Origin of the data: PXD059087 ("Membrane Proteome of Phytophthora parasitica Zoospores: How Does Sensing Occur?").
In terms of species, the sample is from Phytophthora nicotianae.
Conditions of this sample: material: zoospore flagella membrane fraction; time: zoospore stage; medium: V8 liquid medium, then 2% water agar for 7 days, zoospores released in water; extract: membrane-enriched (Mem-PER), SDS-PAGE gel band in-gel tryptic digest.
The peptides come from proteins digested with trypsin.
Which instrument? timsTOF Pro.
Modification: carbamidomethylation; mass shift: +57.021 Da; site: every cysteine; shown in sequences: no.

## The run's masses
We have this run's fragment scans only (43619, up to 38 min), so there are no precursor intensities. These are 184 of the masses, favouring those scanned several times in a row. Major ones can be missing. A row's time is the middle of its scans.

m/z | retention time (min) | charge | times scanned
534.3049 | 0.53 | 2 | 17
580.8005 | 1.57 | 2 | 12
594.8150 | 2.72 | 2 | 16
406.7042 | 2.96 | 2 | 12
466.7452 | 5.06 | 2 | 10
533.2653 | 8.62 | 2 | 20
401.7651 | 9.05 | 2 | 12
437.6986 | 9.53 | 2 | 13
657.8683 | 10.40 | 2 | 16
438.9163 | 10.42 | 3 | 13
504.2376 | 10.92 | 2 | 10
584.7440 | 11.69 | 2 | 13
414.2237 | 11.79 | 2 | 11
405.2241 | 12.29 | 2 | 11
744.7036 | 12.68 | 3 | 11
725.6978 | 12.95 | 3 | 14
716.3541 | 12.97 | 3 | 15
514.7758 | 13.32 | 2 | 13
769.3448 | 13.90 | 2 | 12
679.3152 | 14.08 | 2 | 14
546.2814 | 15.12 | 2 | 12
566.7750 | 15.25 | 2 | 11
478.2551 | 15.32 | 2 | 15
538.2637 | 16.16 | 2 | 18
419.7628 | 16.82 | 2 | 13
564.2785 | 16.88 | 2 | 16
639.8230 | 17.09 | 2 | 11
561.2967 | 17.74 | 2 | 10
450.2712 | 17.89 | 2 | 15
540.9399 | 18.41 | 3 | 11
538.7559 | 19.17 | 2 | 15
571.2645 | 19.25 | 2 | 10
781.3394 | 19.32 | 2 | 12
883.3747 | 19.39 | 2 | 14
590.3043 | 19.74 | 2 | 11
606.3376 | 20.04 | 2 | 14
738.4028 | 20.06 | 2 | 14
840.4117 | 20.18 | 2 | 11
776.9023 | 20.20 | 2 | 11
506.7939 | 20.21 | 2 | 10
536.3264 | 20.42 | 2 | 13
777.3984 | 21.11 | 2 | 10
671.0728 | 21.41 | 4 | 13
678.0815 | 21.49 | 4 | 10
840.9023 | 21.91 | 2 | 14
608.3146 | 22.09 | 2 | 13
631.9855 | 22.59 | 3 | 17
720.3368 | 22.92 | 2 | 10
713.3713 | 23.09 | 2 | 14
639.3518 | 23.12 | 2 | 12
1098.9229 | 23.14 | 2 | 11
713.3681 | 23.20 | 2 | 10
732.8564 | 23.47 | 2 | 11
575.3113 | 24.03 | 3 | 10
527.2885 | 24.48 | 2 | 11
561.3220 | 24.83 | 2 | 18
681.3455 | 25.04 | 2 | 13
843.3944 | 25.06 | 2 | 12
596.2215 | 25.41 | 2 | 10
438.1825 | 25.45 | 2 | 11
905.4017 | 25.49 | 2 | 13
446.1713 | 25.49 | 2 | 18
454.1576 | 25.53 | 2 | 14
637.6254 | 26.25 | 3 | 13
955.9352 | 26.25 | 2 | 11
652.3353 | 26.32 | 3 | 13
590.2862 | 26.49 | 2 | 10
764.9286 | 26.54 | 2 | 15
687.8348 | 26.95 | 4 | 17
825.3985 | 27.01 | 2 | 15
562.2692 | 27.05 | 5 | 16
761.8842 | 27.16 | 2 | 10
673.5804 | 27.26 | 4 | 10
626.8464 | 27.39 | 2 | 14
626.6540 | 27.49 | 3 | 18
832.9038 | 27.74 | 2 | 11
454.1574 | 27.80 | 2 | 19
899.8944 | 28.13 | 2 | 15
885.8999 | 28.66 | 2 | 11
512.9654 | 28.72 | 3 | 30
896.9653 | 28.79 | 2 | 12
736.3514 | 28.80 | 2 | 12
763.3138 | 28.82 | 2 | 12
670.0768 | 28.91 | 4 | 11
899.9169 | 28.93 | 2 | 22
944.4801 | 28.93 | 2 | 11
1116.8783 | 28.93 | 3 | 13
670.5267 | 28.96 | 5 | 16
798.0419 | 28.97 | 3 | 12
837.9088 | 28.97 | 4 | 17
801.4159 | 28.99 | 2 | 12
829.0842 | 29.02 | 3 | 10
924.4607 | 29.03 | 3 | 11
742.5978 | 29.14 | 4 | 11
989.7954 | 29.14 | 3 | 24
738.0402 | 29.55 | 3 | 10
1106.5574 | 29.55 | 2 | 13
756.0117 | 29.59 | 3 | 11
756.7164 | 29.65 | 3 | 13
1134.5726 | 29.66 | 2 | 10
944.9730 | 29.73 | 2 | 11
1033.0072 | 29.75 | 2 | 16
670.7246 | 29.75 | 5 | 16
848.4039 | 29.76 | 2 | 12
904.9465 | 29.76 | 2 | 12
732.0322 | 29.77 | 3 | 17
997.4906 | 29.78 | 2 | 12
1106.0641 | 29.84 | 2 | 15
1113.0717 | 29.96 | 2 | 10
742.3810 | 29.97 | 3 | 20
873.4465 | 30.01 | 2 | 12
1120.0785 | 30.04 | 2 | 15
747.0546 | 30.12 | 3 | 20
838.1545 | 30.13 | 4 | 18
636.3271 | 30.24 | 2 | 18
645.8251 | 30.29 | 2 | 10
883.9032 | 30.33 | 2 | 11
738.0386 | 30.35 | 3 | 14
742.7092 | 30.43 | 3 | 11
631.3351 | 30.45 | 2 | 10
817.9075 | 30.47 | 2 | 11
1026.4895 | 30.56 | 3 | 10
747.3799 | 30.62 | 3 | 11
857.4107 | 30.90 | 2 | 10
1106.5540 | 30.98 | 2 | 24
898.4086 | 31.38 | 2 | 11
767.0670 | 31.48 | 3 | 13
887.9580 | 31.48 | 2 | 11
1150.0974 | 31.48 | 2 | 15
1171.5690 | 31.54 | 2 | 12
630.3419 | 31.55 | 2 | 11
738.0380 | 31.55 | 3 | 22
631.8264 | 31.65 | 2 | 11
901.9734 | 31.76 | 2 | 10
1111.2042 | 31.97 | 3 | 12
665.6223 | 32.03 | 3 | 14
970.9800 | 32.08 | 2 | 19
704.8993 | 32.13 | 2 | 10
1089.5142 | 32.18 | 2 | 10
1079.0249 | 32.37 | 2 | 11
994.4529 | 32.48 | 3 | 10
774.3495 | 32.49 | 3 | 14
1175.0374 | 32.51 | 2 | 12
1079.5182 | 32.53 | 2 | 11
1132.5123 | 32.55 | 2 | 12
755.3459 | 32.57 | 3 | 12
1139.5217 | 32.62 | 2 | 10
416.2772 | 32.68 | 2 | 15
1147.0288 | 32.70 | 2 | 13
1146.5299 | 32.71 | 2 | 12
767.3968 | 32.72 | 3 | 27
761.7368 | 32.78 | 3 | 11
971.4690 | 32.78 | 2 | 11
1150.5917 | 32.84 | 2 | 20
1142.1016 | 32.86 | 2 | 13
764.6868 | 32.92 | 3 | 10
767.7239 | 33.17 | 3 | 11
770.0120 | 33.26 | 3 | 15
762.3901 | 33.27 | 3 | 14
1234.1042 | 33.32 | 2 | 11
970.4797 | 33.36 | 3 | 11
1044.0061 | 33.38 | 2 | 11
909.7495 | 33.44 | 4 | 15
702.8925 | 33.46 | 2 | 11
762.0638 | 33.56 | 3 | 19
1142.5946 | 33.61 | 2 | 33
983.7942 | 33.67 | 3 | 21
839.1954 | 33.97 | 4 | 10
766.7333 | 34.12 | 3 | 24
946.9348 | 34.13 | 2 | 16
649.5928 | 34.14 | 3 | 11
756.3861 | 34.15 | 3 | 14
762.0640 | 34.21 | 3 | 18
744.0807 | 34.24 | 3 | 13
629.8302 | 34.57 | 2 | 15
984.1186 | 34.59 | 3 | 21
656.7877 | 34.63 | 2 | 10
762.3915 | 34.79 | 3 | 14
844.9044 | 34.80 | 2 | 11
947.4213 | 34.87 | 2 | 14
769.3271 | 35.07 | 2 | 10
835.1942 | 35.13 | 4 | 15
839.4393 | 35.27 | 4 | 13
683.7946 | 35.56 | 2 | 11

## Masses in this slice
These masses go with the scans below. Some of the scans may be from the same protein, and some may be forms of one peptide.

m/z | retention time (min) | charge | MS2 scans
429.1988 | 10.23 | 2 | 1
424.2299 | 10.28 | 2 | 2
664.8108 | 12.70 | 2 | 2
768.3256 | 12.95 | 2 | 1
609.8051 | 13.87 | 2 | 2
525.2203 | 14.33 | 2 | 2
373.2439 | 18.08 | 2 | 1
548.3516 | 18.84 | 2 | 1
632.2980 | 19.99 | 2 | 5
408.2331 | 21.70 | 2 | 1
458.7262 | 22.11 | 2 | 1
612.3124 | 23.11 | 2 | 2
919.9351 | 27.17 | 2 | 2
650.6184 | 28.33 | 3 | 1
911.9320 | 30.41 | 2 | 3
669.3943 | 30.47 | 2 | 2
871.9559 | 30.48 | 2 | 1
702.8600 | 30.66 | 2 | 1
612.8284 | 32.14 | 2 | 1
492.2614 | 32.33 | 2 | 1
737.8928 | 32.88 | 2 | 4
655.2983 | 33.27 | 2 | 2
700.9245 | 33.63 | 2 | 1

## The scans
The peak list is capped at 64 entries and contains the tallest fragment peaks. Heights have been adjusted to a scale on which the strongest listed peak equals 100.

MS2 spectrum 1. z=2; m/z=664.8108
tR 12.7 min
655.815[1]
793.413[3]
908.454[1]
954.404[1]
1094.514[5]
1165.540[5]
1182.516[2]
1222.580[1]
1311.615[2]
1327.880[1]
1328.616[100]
Labelled peaks: 655.815 prec-H2O++ | 793.413 y6 | 908.454 y7 | 954.404 b8 | 1094.514 y9 | 1165.540 y10 | 1182.516 b10 | 1328.616 prec
Plausible peptides: {"YAGEDFRDVEK": "99%"}
Protein: phosphopyruvate hydratase (L914_11005, W2N4G8)

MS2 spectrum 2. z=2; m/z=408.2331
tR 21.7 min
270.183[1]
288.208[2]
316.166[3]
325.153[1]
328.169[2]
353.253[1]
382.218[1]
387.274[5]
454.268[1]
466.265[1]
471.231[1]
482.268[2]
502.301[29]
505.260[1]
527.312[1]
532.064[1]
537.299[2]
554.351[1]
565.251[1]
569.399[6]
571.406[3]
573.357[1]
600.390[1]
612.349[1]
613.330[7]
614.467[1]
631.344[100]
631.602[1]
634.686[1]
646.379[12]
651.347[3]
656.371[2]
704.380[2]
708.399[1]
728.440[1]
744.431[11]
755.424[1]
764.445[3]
Labelled peaks: 288.208 y2 | 387.274 y3 | 502.301 y4 | 613.330 y5-H2O | 631.344 y5 | 744.431 y6
Plausible peptides: {"ALEDVLR": "99%"}
Protein: Dynein-1, subspecies f (L916_00945, W2JUZ5)

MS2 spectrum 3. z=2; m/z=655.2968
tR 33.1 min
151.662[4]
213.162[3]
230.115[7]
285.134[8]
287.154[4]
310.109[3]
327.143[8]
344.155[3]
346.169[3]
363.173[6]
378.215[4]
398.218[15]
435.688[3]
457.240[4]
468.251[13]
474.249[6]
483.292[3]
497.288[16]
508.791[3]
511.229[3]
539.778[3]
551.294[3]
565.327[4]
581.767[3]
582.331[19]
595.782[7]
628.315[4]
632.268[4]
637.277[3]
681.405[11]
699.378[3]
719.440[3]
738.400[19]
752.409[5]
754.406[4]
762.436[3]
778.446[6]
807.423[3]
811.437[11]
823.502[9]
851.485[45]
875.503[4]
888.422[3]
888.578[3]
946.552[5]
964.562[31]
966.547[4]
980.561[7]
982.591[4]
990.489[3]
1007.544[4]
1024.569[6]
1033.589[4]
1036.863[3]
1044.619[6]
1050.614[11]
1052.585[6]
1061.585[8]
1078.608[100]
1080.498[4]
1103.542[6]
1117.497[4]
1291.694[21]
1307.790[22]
Labelled peaks: -
Plausible peptides: no confident match

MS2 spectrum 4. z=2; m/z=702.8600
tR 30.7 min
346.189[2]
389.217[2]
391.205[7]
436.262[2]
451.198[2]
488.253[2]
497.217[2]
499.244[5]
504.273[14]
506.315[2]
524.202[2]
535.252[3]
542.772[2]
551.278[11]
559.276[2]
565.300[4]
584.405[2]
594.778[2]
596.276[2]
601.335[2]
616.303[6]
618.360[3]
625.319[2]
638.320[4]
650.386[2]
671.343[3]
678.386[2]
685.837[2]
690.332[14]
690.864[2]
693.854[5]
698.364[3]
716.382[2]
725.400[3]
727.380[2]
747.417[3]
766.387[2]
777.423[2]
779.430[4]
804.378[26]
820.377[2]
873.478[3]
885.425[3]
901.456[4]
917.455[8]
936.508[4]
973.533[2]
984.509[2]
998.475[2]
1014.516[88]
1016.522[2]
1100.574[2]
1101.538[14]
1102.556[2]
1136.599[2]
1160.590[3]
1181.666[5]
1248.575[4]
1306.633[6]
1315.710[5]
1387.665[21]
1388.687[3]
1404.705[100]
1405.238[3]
Labelled peaks: 391.205 b4 | 488.253 b5 | 499.244 y8-NH3++ | 542.772 y9-NH3++ | 551.278 y9++ | 601.335 b6 | 616.303 y10-NH3++ | 690.332 y5 | 693.854 prec-H2O++ | 698.364 b7-NH3 | 804.378 y6 | 901.456 b8 | 917.455 y7 | 998.475 b9-NH3 | 1014.516 y8 | 1101.538 y9 | 1404.705 prec
Plausible peptides: {"VGFSPLNWNSQR": "99%"}
Protein: Dynein-1, subspecies f (L916_00945, W2JUZ5)

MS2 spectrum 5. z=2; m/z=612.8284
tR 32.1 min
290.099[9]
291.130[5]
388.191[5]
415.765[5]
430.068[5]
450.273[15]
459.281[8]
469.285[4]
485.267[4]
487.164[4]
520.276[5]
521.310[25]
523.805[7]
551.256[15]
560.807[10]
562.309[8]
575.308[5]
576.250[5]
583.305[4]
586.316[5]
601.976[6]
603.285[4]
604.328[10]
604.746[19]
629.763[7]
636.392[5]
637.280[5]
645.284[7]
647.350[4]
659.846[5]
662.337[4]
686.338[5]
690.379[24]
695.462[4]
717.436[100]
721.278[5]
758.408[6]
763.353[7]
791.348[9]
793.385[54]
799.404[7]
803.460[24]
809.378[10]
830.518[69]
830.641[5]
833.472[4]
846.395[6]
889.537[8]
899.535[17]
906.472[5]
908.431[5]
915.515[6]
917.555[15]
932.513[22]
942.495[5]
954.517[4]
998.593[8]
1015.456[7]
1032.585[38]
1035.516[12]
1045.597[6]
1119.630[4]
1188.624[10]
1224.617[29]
Labelled peaks: -
Plausible peptides: no peptide assigned

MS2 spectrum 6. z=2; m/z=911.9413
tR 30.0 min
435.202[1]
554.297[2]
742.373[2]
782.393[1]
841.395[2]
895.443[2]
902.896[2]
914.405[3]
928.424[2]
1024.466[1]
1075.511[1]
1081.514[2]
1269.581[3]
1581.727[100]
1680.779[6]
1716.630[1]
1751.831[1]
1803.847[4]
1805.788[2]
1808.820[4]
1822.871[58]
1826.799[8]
Labelled peaks: 435.202 y3 | 554.297 b7 | 742.373 b9 | 895.443 y7 | 928.424 b11 | 1024.466 y8 | 1075.511 b12 | 1081.514 y9 | 1269.581 y11 | 1581.727 y15 | 1680.779 y16 | 1751.831 y17 | 1822.871 prec
Plausible peptides: {"AAVPSGASTGEFEALEMR": "99%"}
Protein: phosphopyruvate hydratase (L914_11005, W2N4G8)

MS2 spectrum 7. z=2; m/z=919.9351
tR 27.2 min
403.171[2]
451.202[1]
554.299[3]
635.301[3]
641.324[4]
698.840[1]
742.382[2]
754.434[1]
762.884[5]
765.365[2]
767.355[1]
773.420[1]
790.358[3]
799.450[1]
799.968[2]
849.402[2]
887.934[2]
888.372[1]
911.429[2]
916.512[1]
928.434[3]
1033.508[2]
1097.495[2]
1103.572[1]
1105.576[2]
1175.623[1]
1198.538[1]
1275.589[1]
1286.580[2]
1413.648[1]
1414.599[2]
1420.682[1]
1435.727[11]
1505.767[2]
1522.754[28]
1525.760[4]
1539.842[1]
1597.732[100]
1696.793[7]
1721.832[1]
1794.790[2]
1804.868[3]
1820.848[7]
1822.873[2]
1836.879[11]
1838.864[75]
Against scan 6, the neutral mass is about 15.99 Da heavier. The peaks in common include scan 6's b7, b9 and b11. Moved by the same mass: scan 6's y7 to 911.429, y9 to 1097.495, y15 to 1597.732, y16 to 1696.793.
Labelled peaks: 451.202 y3 | 554.299 b7 | 641.324 b8 | 742.382 b9 | 790.358 y15-H2O++ | 887.934 prec-CH4SO++ | 911.429 y7 | 928.434 b11 | 1097.495 y9 | 1198.538 y10 | 1275.589 b14 | 1413.648 y13 | 1597.732 y15 | 1696.793 y16 | 1838.864 prec
Plausible peptides: {"AAVPSGASTGEFEALEM(+15.99)R": "99%"}
Protein: phosphopyruvate hydratase (L914_11005, W2N4G8)

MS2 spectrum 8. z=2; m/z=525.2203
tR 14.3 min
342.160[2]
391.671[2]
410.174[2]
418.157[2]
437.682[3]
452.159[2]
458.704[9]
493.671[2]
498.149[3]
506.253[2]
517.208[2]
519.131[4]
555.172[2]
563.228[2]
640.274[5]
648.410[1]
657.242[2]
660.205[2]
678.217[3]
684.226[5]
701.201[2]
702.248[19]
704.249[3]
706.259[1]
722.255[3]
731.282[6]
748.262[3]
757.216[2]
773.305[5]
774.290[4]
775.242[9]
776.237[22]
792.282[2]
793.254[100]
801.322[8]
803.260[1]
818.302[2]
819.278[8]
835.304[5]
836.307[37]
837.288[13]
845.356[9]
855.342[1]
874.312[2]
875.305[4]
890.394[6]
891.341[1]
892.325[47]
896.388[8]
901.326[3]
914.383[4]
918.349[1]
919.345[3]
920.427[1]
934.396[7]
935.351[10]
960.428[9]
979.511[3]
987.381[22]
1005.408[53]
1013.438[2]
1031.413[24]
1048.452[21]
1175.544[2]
Labelled peaks: -
Plausible peptides: unassigned

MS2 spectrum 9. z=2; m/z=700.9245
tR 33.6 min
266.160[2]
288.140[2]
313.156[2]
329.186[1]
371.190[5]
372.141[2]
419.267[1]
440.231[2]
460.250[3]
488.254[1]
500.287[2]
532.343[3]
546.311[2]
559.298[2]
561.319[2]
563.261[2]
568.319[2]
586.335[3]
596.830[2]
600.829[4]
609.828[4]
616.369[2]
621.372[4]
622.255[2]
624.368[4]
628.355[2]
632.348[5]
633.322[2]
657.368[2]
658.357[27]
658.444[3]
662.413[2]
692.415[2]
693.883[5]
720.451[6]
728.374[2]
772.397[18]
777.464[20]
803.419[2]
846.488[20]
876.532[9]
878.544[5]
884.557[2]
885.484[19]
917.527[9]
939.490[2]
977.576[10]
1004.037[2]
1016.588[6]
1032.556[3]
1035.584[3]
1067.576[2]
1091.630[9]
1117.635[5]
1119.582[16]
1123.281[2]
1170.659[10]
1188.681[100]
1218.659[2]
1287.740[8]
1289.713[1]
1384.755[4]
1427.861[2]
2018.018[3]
Labelled peaks: 546.311 y10++ | 586.335 y11-NH3++ | 621.372 y5 | 624.368 b6 | 692.415 prec-NH3++ | 720.451 y6 | 777.464 y7 | 876.532 y8 | 977.576 y9 | 1091.630 y10 | 1170.659 y11-H2O | 1188.681 y11 | 1287.740 y12
Plausible peptides: {"LVPNTVGVSFVLR": "99%"}
Protein: Uncharacterized protein (L914_01348, W2P3P9)

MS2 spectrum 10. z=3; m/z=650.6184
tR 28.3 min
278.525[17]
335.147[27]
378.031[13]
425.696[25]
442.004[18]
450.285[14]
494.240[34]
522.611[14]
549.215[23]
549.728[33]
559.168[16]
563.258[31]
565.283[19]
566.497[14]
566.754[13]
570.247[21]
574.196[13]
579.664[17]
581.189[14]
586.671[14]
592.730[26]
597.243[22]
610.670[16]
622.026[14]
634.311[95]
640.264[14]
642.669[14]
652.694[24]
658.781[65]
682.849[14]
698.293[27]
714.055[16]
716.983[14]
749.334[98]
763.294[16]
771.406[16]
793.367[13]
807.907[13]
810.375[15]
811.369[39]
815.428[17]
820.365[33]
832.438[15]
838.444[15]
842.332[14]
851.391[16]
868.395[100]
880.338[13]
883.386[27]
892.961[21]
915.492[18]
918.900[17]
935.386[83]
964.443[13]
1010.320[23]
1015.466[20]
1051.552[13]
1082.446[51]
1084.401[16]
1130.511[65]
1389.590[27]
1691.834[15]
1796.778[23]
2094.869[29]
Labelled peaks: 335.147 y2 | 425.696 b8-H2O++ | 563.258 y4 | 570.247 y10++ | 597.243 b5 | 658.781 b12++ | 698.293 b6 | 749.334 y6 | 793.367 b7-H2O | 811.369 b7 | 820.365 y7 | 868.395 b8 | 918.900 y16++ | 935.386 y8 | 1015.466 b9 | 1082.446 y9 | 1130.511 b10
Plausible peptides: {"LDHCATLGFDADALDCR": "99%"}
Protein: Selenoprotein F (L915_14911, W2G8E6)

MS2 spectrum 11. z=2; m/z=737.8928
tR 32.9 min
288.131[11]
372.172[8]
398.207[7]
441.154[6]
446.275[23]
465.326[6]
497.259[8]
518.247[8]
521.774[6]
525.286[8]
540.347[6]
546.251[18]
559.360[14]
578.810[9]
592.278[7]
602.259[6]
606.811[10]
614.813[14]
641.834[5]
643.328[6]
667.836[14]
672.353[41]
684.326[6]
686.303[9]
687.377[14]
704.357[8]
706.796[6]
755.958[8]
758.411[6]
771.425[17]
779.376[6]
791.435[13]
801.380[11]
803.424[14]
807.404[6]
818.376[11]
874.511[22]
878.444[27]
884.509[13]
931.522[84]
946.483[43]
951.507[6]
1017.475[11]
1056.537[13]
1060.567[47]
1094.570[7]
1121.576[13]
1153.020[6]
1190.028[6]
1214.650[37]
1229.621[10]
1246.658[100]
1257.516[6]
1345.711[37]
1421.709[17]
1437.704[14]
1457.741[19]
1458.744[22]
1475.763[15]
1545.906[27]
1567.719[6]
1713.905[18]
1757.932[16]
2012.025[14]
Labelled peaks: 672.353 y6 | 704.357 b7 | 771.425 y7 | 803.424 b8 | 884.509 y8 | 1056.537 y10 | 1214.650 y12 | 1229.621 b12
Plausible peptides: {"FISAGDLVPDDVVK": "80%"}
Protein: Cilia- and flagella-associated protein 61 N-terminal domain-containing protein (L914_00193, W2PAA7), if the peptide is right

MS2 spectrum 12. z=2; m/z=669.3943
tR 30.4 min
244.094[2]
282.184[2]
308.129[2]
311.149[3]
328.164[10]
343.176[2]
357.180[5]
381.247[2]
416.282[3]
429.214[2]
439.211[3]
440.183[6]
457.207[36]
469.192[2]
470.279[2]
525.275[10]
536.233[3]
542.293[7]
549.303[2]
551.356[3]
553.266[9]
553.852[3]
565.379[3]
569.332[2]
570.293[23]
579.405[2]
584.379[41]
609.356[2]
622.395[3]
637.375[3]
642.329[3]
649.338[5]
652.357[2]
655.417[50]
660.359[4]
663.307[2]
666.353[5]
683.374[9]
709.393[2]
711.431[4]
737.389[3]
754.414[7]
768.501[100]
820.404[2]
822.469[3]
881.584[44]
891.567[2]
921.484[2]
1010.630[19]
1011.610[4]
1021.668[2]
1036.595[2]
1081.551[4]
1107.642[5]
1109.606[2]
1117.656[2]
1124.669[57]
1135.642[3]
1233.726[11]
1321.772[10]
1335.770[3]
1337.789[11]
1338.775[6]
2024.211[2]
Labelled peaks: 244.094 int NE | 282.184 int IAP | 328.164 b3 | 357.180 int NEI | 429.214 a4 | 440.183 b4-NH3 | 457.207 b4 | 542.293 a5 | 553.266 b5-NH3 | 570.293 b5 | 584.379 y6 | 655.417 y7 | 666.353 b6-NH3 | 683.374 b6 | 737.389 b7-NH3 | 754.414 b7 | 768.501 y8 | 881.584 y9 | 1010.630 y10 | 1107.642 y11-NH3 | 1124.669 y11 | 1337.789 prec
Plausible peptides: {"NVNEIIAPALVGK": "99%"}
Protein: phosphopyruvate hydratase (L914_11005, W2N4G8)

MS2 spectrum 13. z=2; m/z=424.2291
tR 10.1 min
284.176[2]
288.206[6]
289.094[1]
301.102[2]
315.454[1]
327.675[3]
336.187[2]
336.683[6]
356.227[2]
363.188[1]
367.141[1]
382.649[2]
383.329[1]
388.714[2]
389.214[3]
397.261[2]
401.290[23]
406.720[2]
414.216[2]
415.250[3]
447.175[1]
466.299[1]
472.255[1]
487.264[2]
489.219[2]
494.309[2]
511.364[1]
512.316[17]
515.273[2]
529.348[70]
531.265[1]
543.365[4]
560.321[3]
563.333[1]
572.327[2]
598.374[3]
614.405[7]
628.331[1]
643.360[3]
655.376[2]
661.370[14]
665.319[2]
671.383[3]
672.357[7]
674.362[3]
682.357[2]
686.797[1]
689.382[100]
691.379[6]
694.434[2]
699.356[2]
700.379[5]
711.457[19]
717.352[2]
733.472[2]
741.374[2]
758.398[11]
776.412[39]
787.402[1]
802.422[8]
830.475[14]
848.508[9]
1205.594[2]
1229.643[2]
Labelled peaks: 288.206 y2 | 301.102 b3-H2O | 336.683 y5-NH3++ | 388.714 y6++ | 401.290 y3 | 447.175 b4 | 489.219 int SCQL | 512.316 y4-NH3 | 529.348 y4 | 672.357 y5-NH3 | 689.382 y5 | 758.398 y6-H2O | 776.412 y6
Plausible peptides: {"ASCQLLR": "99%"}
Protein: Uncharacterized protein (L914_01348, W2P3P9)

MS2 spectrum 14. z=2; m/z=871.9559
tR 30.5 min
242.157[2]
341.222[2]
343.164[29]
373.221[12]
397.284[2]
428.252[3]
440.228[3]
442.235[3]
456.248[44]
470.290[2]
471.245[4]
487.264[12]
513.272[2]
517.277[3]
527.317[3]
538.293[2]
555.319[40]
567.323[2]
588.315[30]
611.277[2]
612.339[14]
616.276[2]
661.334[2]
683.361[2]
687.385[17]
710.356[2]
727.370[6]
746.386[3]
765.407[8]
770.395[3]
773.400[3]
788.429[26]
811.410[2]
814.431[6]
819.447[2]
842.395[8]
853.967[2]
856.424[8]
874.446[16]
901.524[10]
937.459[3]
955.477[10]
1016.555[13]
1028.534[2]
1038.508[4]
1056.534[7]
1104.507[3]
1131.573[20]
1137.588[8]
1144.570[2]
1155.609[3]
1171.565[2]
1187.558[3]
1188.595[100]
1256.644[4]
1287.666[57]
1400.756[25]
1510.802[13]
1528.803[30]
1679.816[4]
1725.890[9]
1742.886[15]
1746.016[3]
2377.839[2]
Labelled peaks: 341.222 int VQI | 343.164 b3 | 373.221 y3 | 428.252 a4 | 456.248 b4 | 487.264 y4 | 538.293 b5-NH3 | 555.319 b5 | 588.315 y5 | 612.339 b6 | 687.385 y6 | 727.370 b7 | 788.429 y7 | 814.431 y15++ | 842.395 b8 | 901.524 y8 | 937.459 b9-H2O | 955.477 b9 | 1016.555 y9 | 1028.534 a10 | 1038.508 b10-H2O | 1056.534 b10 | 1131.573 y10 | 1137.588 b11-H2O | 1155.609 b11 | 1171.565 y11-NH3 | 1188.595 y11 | 1256.644 b12 | 1287.666 y12 | 1400.756 y13 | 1510.802 y14-H2O | 1528.803 y14
Plausible peptides: {"DVQIVGDDLTVTNPTR": "99%"}
Protein: phosphopyruvate hydratase (L914_11005, W2N4G8)

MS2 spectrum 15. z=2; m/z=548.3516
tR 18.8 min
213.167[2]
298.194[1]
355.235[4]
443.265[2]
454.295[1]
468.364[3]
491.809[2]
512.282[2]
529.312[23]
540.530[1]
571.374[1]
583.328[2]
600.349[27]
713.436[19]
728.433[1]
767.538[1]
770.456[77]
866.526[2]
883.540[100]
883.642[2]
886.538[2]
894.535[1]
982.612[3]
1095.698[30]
Labelled peaks: 355.235 int LGLA | 491.809 y9++ | 512.282 y4-NH3 | 529.312 y4 | 583.328 y5-NH3 | 600.349 y5 | 713.436 y6 | 770.456 y7 | 883.540 y8 | 982.612 y9 | 1095.698 prec
Plausible peptides: {"LVLGLAPEKR": "99%"}
Protein: Uncharacterized protein (L914_01348, W2P3P9)

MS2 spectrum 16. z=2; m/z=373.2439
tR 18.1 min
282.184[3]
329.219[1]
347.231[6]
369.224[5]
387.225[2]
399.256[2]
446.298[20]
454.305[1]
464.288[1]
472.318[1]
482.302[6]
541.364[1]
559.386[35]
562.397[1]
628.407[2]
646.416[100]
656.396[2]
Labelled peaks: 282.184 b3-H2O | 329.219 y3-H2O | 347.231 y3 | 387.225 int SIVS | 399.256 b4 | 446.298 y4 | 541.364 y5-H2O | 559.386 y5 | 628.407 y6-H2O | 646.416 y6
Plausible peptides: {"VSIVSIK": "90%"}
Protein: phosphopyruvate hydratase (L914_11005, W2N4G8)

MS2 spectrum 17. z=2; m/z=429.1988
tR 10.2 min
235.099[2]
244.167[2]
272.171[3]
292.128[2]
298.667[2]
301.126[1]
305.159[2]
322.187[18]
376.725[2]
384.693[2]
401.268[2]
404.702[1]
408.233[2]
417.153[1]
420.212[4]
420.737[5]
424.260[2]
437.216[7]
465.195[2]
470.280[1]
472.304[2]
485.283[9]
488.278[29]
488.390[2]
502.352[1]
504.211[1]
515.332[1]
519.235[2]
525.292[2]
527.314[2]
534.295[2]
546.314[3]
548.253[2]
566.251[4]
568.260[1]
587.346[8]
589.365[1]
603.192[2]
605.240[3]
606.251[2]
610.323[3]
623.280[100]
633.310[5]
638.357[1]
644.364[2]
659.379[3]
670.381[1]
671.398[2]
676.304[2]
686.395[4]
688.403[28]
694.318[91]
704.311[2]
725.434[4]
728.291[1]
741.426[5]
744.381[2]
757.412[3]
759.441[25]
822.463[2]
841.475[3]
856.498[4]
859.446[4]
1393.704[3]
Relative to scan 1, the neutral mass is about 471.22 Da lighter. Shifted by that mass: scan 1's y6 to 322.187 (y2 here), y9 to 623.280 (y5 here), y10 to 694.318 (y6 here).
Labelled peaks: 292.128 b3 | 305.159 y2-NH3 | 322.187 y2 | 437.216 y3 | 548.253 y4-H2O | 566.251 y4 | 606.251 y5-NH3 | 623.280 y5 | 676.304 y6-H2O | 694.318 y6
Plausible peptides: {"YAGEDFR": "90%"}
Protein: phosphopyruvate hydratase (L914_11005, W2N4G8)

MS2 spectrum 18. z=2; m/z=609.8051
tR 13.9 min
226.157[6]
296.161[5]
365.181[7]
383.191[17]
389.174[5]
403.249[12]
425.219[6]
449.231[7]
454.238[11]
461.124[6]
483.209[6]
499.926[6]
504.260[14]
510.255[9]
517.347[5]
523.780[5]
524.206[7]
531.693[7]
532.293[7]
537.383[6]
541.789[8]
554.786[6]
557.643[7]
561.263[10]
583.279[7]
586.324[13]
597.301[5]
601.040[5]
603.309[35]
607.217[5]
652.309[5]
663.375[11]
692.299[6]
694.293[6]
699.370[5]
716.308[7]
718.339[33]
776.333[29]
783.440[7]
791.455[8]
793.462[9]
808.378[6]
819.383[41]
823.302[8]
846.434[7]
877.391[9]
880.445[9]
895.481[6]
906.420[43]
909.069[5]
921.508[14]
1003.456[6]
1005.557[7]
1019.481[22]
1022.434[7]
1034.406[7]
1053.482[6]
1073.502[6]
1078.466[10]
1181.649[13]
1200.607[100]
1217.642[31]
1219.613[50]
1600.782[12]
Labelled peaks: 296.161 b3-NH3 | 383.191 b4-NH3 | 510.255 y9++ | 603.309 y5 | 718.339 y6 | 819.383 y7 | 906.420 y8 | 1073.502 y10-NH3
Plausible peptides: {"QALSTDAEIDR": "99%"}
Protein: Cilia- and flagella-associated protein 61 N-terminal domain-containing protein (L914_00193, W2PAA7)

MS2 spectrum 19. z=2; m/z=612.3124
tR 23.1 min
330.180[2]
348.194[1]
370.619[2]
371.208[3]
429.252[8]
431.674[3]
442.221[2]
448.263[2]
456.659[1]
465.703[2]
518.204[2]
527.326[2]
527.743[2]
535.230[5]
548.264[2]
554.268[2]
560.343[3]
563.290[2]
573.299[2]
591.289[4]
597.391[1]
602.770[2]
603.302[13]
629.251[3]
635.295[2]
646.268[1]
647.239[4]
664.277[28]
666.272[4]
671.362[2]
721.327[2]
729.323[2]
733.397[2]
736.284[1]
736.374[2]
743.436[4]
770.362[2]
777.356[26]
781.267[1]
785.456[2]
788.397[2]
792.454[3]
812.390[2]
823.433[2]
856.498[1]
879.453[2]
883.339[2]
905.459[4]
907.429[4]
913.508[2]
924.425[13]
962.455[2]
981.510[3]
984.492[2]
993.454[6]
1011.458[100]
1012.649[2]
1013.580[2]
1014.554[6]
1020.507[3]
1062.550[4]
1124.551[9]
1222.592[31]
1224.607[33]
Labelled peaks: 330.180 int LSF-H2O | 348.194 int LSF | 429.252 b4-H2O | 518.204 y4-NH3 | 535.230 y4 | 560.343 b5 | 603.302 prec-H2O++ | 646.268 y5-H2O | 664.277 y5 | 777.356 y6 | 924.425 y7 | 993.454 y8-H2O | 1011.458 y8 | 1124.551 y9
Plausible peptides: {"VLSFIENCNK": "99%"}
Protein: Dynein-1, subspecies f (L916_00945, W2JUZ5)

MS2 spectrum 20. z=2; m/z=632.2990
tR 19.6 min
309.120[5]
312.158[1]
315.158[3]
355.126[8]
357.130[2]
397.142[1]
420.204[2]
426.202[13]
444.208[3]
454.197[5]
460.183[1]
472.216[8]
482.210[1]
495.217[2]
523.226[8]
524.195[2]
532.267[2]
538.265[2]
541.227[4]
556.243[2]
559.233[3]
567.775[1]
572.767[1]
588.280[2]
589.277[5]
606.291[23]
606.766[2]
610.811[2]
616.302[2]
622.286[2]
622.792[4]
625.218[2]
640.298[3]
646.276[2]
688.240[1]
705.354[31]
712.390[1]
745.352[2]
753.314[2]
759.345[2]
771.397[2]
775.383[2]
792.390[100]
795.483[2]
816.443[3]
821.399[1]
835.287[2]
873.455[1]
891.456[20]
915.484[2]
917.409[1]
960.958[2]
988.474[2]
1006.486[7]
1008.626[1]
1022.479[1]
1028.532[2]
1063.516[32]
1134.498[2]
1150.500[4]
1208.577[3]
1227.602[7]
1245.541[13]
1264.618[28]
Labelled peaks: 355.126 b4-H2O | 420.204 y4 | 454.197 b5-H2O | 460.183 int WDGT | 541.227 b6-H2O | 559.233 b6 | 567.775 y11++ | 588.280 y5-H2O | 606.291 y5 | 640.298 b7-H2O | 705.354 y6 | 792.390 y7 | 873.455 y8-H2O | 891.456 y8 | 988.474 y9-H2O | 1006.486 y9 | 1063.516 y10
Plausible peptides: {"EAGDVSVWDGTK": "99%"}
Protein: Uncharacterized protein (L914_01348, W2P3P9)

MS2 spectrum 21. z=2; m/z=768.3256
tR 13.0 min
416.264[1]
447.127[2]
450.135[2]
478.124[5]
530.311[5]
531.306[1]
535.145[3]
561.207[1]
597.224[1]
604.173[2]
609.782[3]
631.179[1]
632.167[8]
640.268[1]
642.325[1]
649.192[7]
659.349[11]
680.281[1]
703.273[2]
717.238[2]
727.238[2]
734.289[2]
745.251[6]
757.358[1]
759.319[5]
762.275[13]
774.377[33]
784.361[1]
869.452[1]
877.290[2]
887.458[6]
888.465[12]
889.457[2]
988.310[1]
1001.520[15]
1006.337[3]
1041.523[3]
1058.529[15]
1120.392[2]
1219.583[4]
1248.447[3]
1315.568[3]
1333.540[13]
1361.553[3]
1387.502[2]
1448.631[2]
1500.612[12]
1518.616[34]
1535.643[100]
Labelled peaks: 416.264 y3 | 478.124 b4 | 530.311 y4 | 535.145 b5 | 609.782 y10++ | 631.179 b6-H2O | 632.167 b6-NH3 | 642.325 y5-NH3 | 649.192 b6 | 659.349 y5 | 745.251 b7-NH3 | 757.358 y6-NH3 | 759.319 prec-H2O++ | 762.275 b7 | 774.377 y6 | 869.452 y7-H2O | 877.290 b8 | 887.458 y7 | 1001.520 y8 | 1006.337 b9 | 1058.529 y9 | 1120.392 b10 | 1248.447 b11 | 1315.568 y11-H2O | 1333.540 a12 | 1361.553 b12 | 1448.631 y12 | 1535.643 prec
Plausible peptides: {"SDDCGNLDENQIR": "99%"}
Protein: Uncharacterized protein (L914_01348, W2P3P9)

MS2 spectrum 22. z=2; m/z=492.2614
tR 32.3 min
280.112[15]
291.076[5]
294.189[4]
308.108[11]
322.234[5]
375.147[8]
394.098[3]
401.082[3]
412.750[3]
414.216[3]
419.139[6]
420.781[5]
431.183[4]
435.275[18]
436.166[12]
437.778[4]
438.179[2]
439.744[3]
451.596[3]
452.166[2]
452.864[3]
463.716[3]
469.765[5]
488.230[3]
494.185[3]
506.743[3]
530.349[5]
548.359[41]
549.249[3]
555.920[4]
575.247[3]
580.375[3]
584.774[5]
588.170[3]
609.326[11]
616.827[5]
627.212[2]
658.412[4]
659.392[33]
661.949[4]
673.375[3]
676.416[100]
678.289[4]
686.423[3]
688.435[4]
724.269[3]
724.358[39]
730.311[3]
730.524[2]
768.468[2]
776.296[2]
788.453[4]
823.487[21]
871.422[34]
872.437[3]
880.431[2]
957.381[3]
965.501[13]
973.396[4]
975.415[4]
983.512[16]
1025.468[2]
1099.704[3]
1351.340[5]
Labelled peaks: 280.112 a2 | 308.108 b2 | 419.139 b3-NH3 | 435.275 y3 | 436.166 b3 | 530.349 y4-H2O | 548.359 y4 | 549.249 b4 | 659.392 y5-NH3 | 676.416 y5 | 823.487 y6 | 983.512 prec
Plausible peptides: {"CFQLLFR": "98%"}
Protein: Uncharacterized protein (AM587_10001612, W2MAG5)

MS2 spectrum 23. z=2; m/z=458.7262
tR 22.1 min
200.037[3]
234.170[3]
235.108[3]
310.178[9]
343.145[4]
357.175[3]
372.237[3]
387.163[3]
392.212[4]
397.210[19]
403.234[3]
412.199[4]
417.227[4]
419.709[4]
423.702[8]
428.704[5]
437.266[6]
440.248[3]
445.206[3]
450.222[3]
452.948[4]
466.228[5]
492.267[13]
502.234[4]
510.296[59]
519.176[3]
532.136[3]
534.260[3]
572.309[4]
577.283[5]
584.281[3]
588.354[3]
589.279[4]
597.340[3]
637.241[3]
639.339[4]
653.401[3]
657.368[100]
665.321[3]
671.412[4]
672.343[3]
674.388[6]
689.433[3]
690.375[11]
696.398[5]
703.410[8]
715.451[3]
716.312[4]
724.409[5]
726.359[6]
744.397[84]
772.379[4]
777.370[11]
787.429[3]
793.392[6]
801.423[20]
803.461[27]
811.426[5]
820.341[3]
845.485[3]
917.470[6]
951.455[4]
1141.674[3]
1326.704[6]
Labelled peaks: 235.108 int SF | 310.178 y2 | 392.212 y7-H2O++ | 397.210 y3 | 502.234 b5-H2O | 510.296 y4 | 657.368 y5 | 744.397 y6 | 801.423 y7
Plausible peptides: {"DGSFLSYK": "99%"}
Protein: Uncharacterized protein (AM587_10001612, W2MAG5)

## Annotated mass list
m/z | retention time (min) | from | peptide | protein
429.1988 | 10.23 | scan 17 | YAGEDFR | phosphopyruvate hydratase (W2N4G8)
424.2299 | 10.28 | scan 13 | ASCQLLR | Uncharacterized protein (W2P3P9)
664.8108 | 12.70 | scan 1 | YAGEDFRDVEK | phosphopyruvate hydratase (W2N4G8)
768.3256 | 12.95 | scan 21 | SDDCGNLDENQIR | Uncharacterized protein (W2P3P9)
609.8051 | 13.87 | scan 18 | QALSTDAEIDR | Cilia- and flagella-associated protein 61 N-terminal domain-containing protein (W2PAA7)
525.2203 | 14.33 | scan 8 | unknown | -
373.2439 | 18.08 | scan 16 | VSIVSIK | phosphopyruvate hydratase (W2N4G8)
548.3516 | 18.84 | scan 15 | LVLGLAPEKR | Uncharacterized protein (W2P3P9)
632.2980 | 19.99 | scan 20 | EAGDVSVWDGTK | Uncharacterized protein (W2P3P9)
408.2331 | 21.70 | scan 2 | ALEDVLR | Dynein-1, subspecies f (W2JUZ5)
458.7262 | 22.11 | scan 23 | DGSFLSYK | Uncharacterized protein (W2MAG5)
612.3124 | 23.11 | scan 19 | VLSFIENCNK | Dynein-1, subspecies f (W2JUZ5)
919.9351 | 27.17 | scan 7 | AAVPSGASTGEFEALEM(+15.99)R | phosphopyruvate hydratase (W2N4G8)
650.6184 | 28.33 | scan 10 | LDHCATLGFDADALDCR | Selenoprotein F (W2G8E6)
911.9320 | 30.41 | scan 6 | AAVPSGASTGEFEALEMR | phosphopyruvate hydratase (W2N4G8)
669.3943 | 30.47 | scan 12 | NVNEIIAPALVGK | phosphopyruvate hydratase (W2N4G8)
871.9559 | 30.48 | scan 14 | DVQIVGDDLTVTNPTR | phosphopyruvate hydratase (W2N4G8)
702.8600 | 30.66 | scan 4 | VGFSPLNWNSQR | Dynein-1, subspecies f (W2JUZ5)
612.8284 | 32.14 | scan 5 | unknown | -
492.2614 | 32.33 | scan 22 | CFQLLFR | Uncharacterized protein (W2MAG5)
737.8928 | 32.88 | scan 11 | FISAGDLVPDDVVK (uncertain) | Cilia- and flagella-associated protein 61 N-terminal domain-containing protein (W2PAA7), if the peptide is right
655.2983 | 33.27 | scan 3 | unknown | -
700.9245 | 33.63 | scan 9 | LVPNTVGVSFVLR | Uncharacterized protein (W2P3P9)

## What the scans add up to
- Scans 1, 6, 7, 12, 14, 16 and 17: 6 peptides of phosphopyruvate hydratase (L914_11005, W2N4G8). These scans cover residues 31-37, 63-80, 97-109, 355-370 and 466-476 of its 482 residues.
- Scans 2, 4 and 19: 3 peptides of Dynein-1, subspecies f (L916_00945, W2JUZ5). These scans cover residues 843-871 of its 4654 residues.
- Scans 9, 13, 15, 20 and 21: 5 peptides of Uncharacterized protein (L914_01348, W2P3P9). These scans cover residues 174-203, 233-245 and 278-289 of its 438 residues.
- Scans 22 and 23: 2 peptides of Uncharacterized protein (AM587_10001612, W2MAG5). These scans cover residues 71-77 and 107-114 of its 213 residues.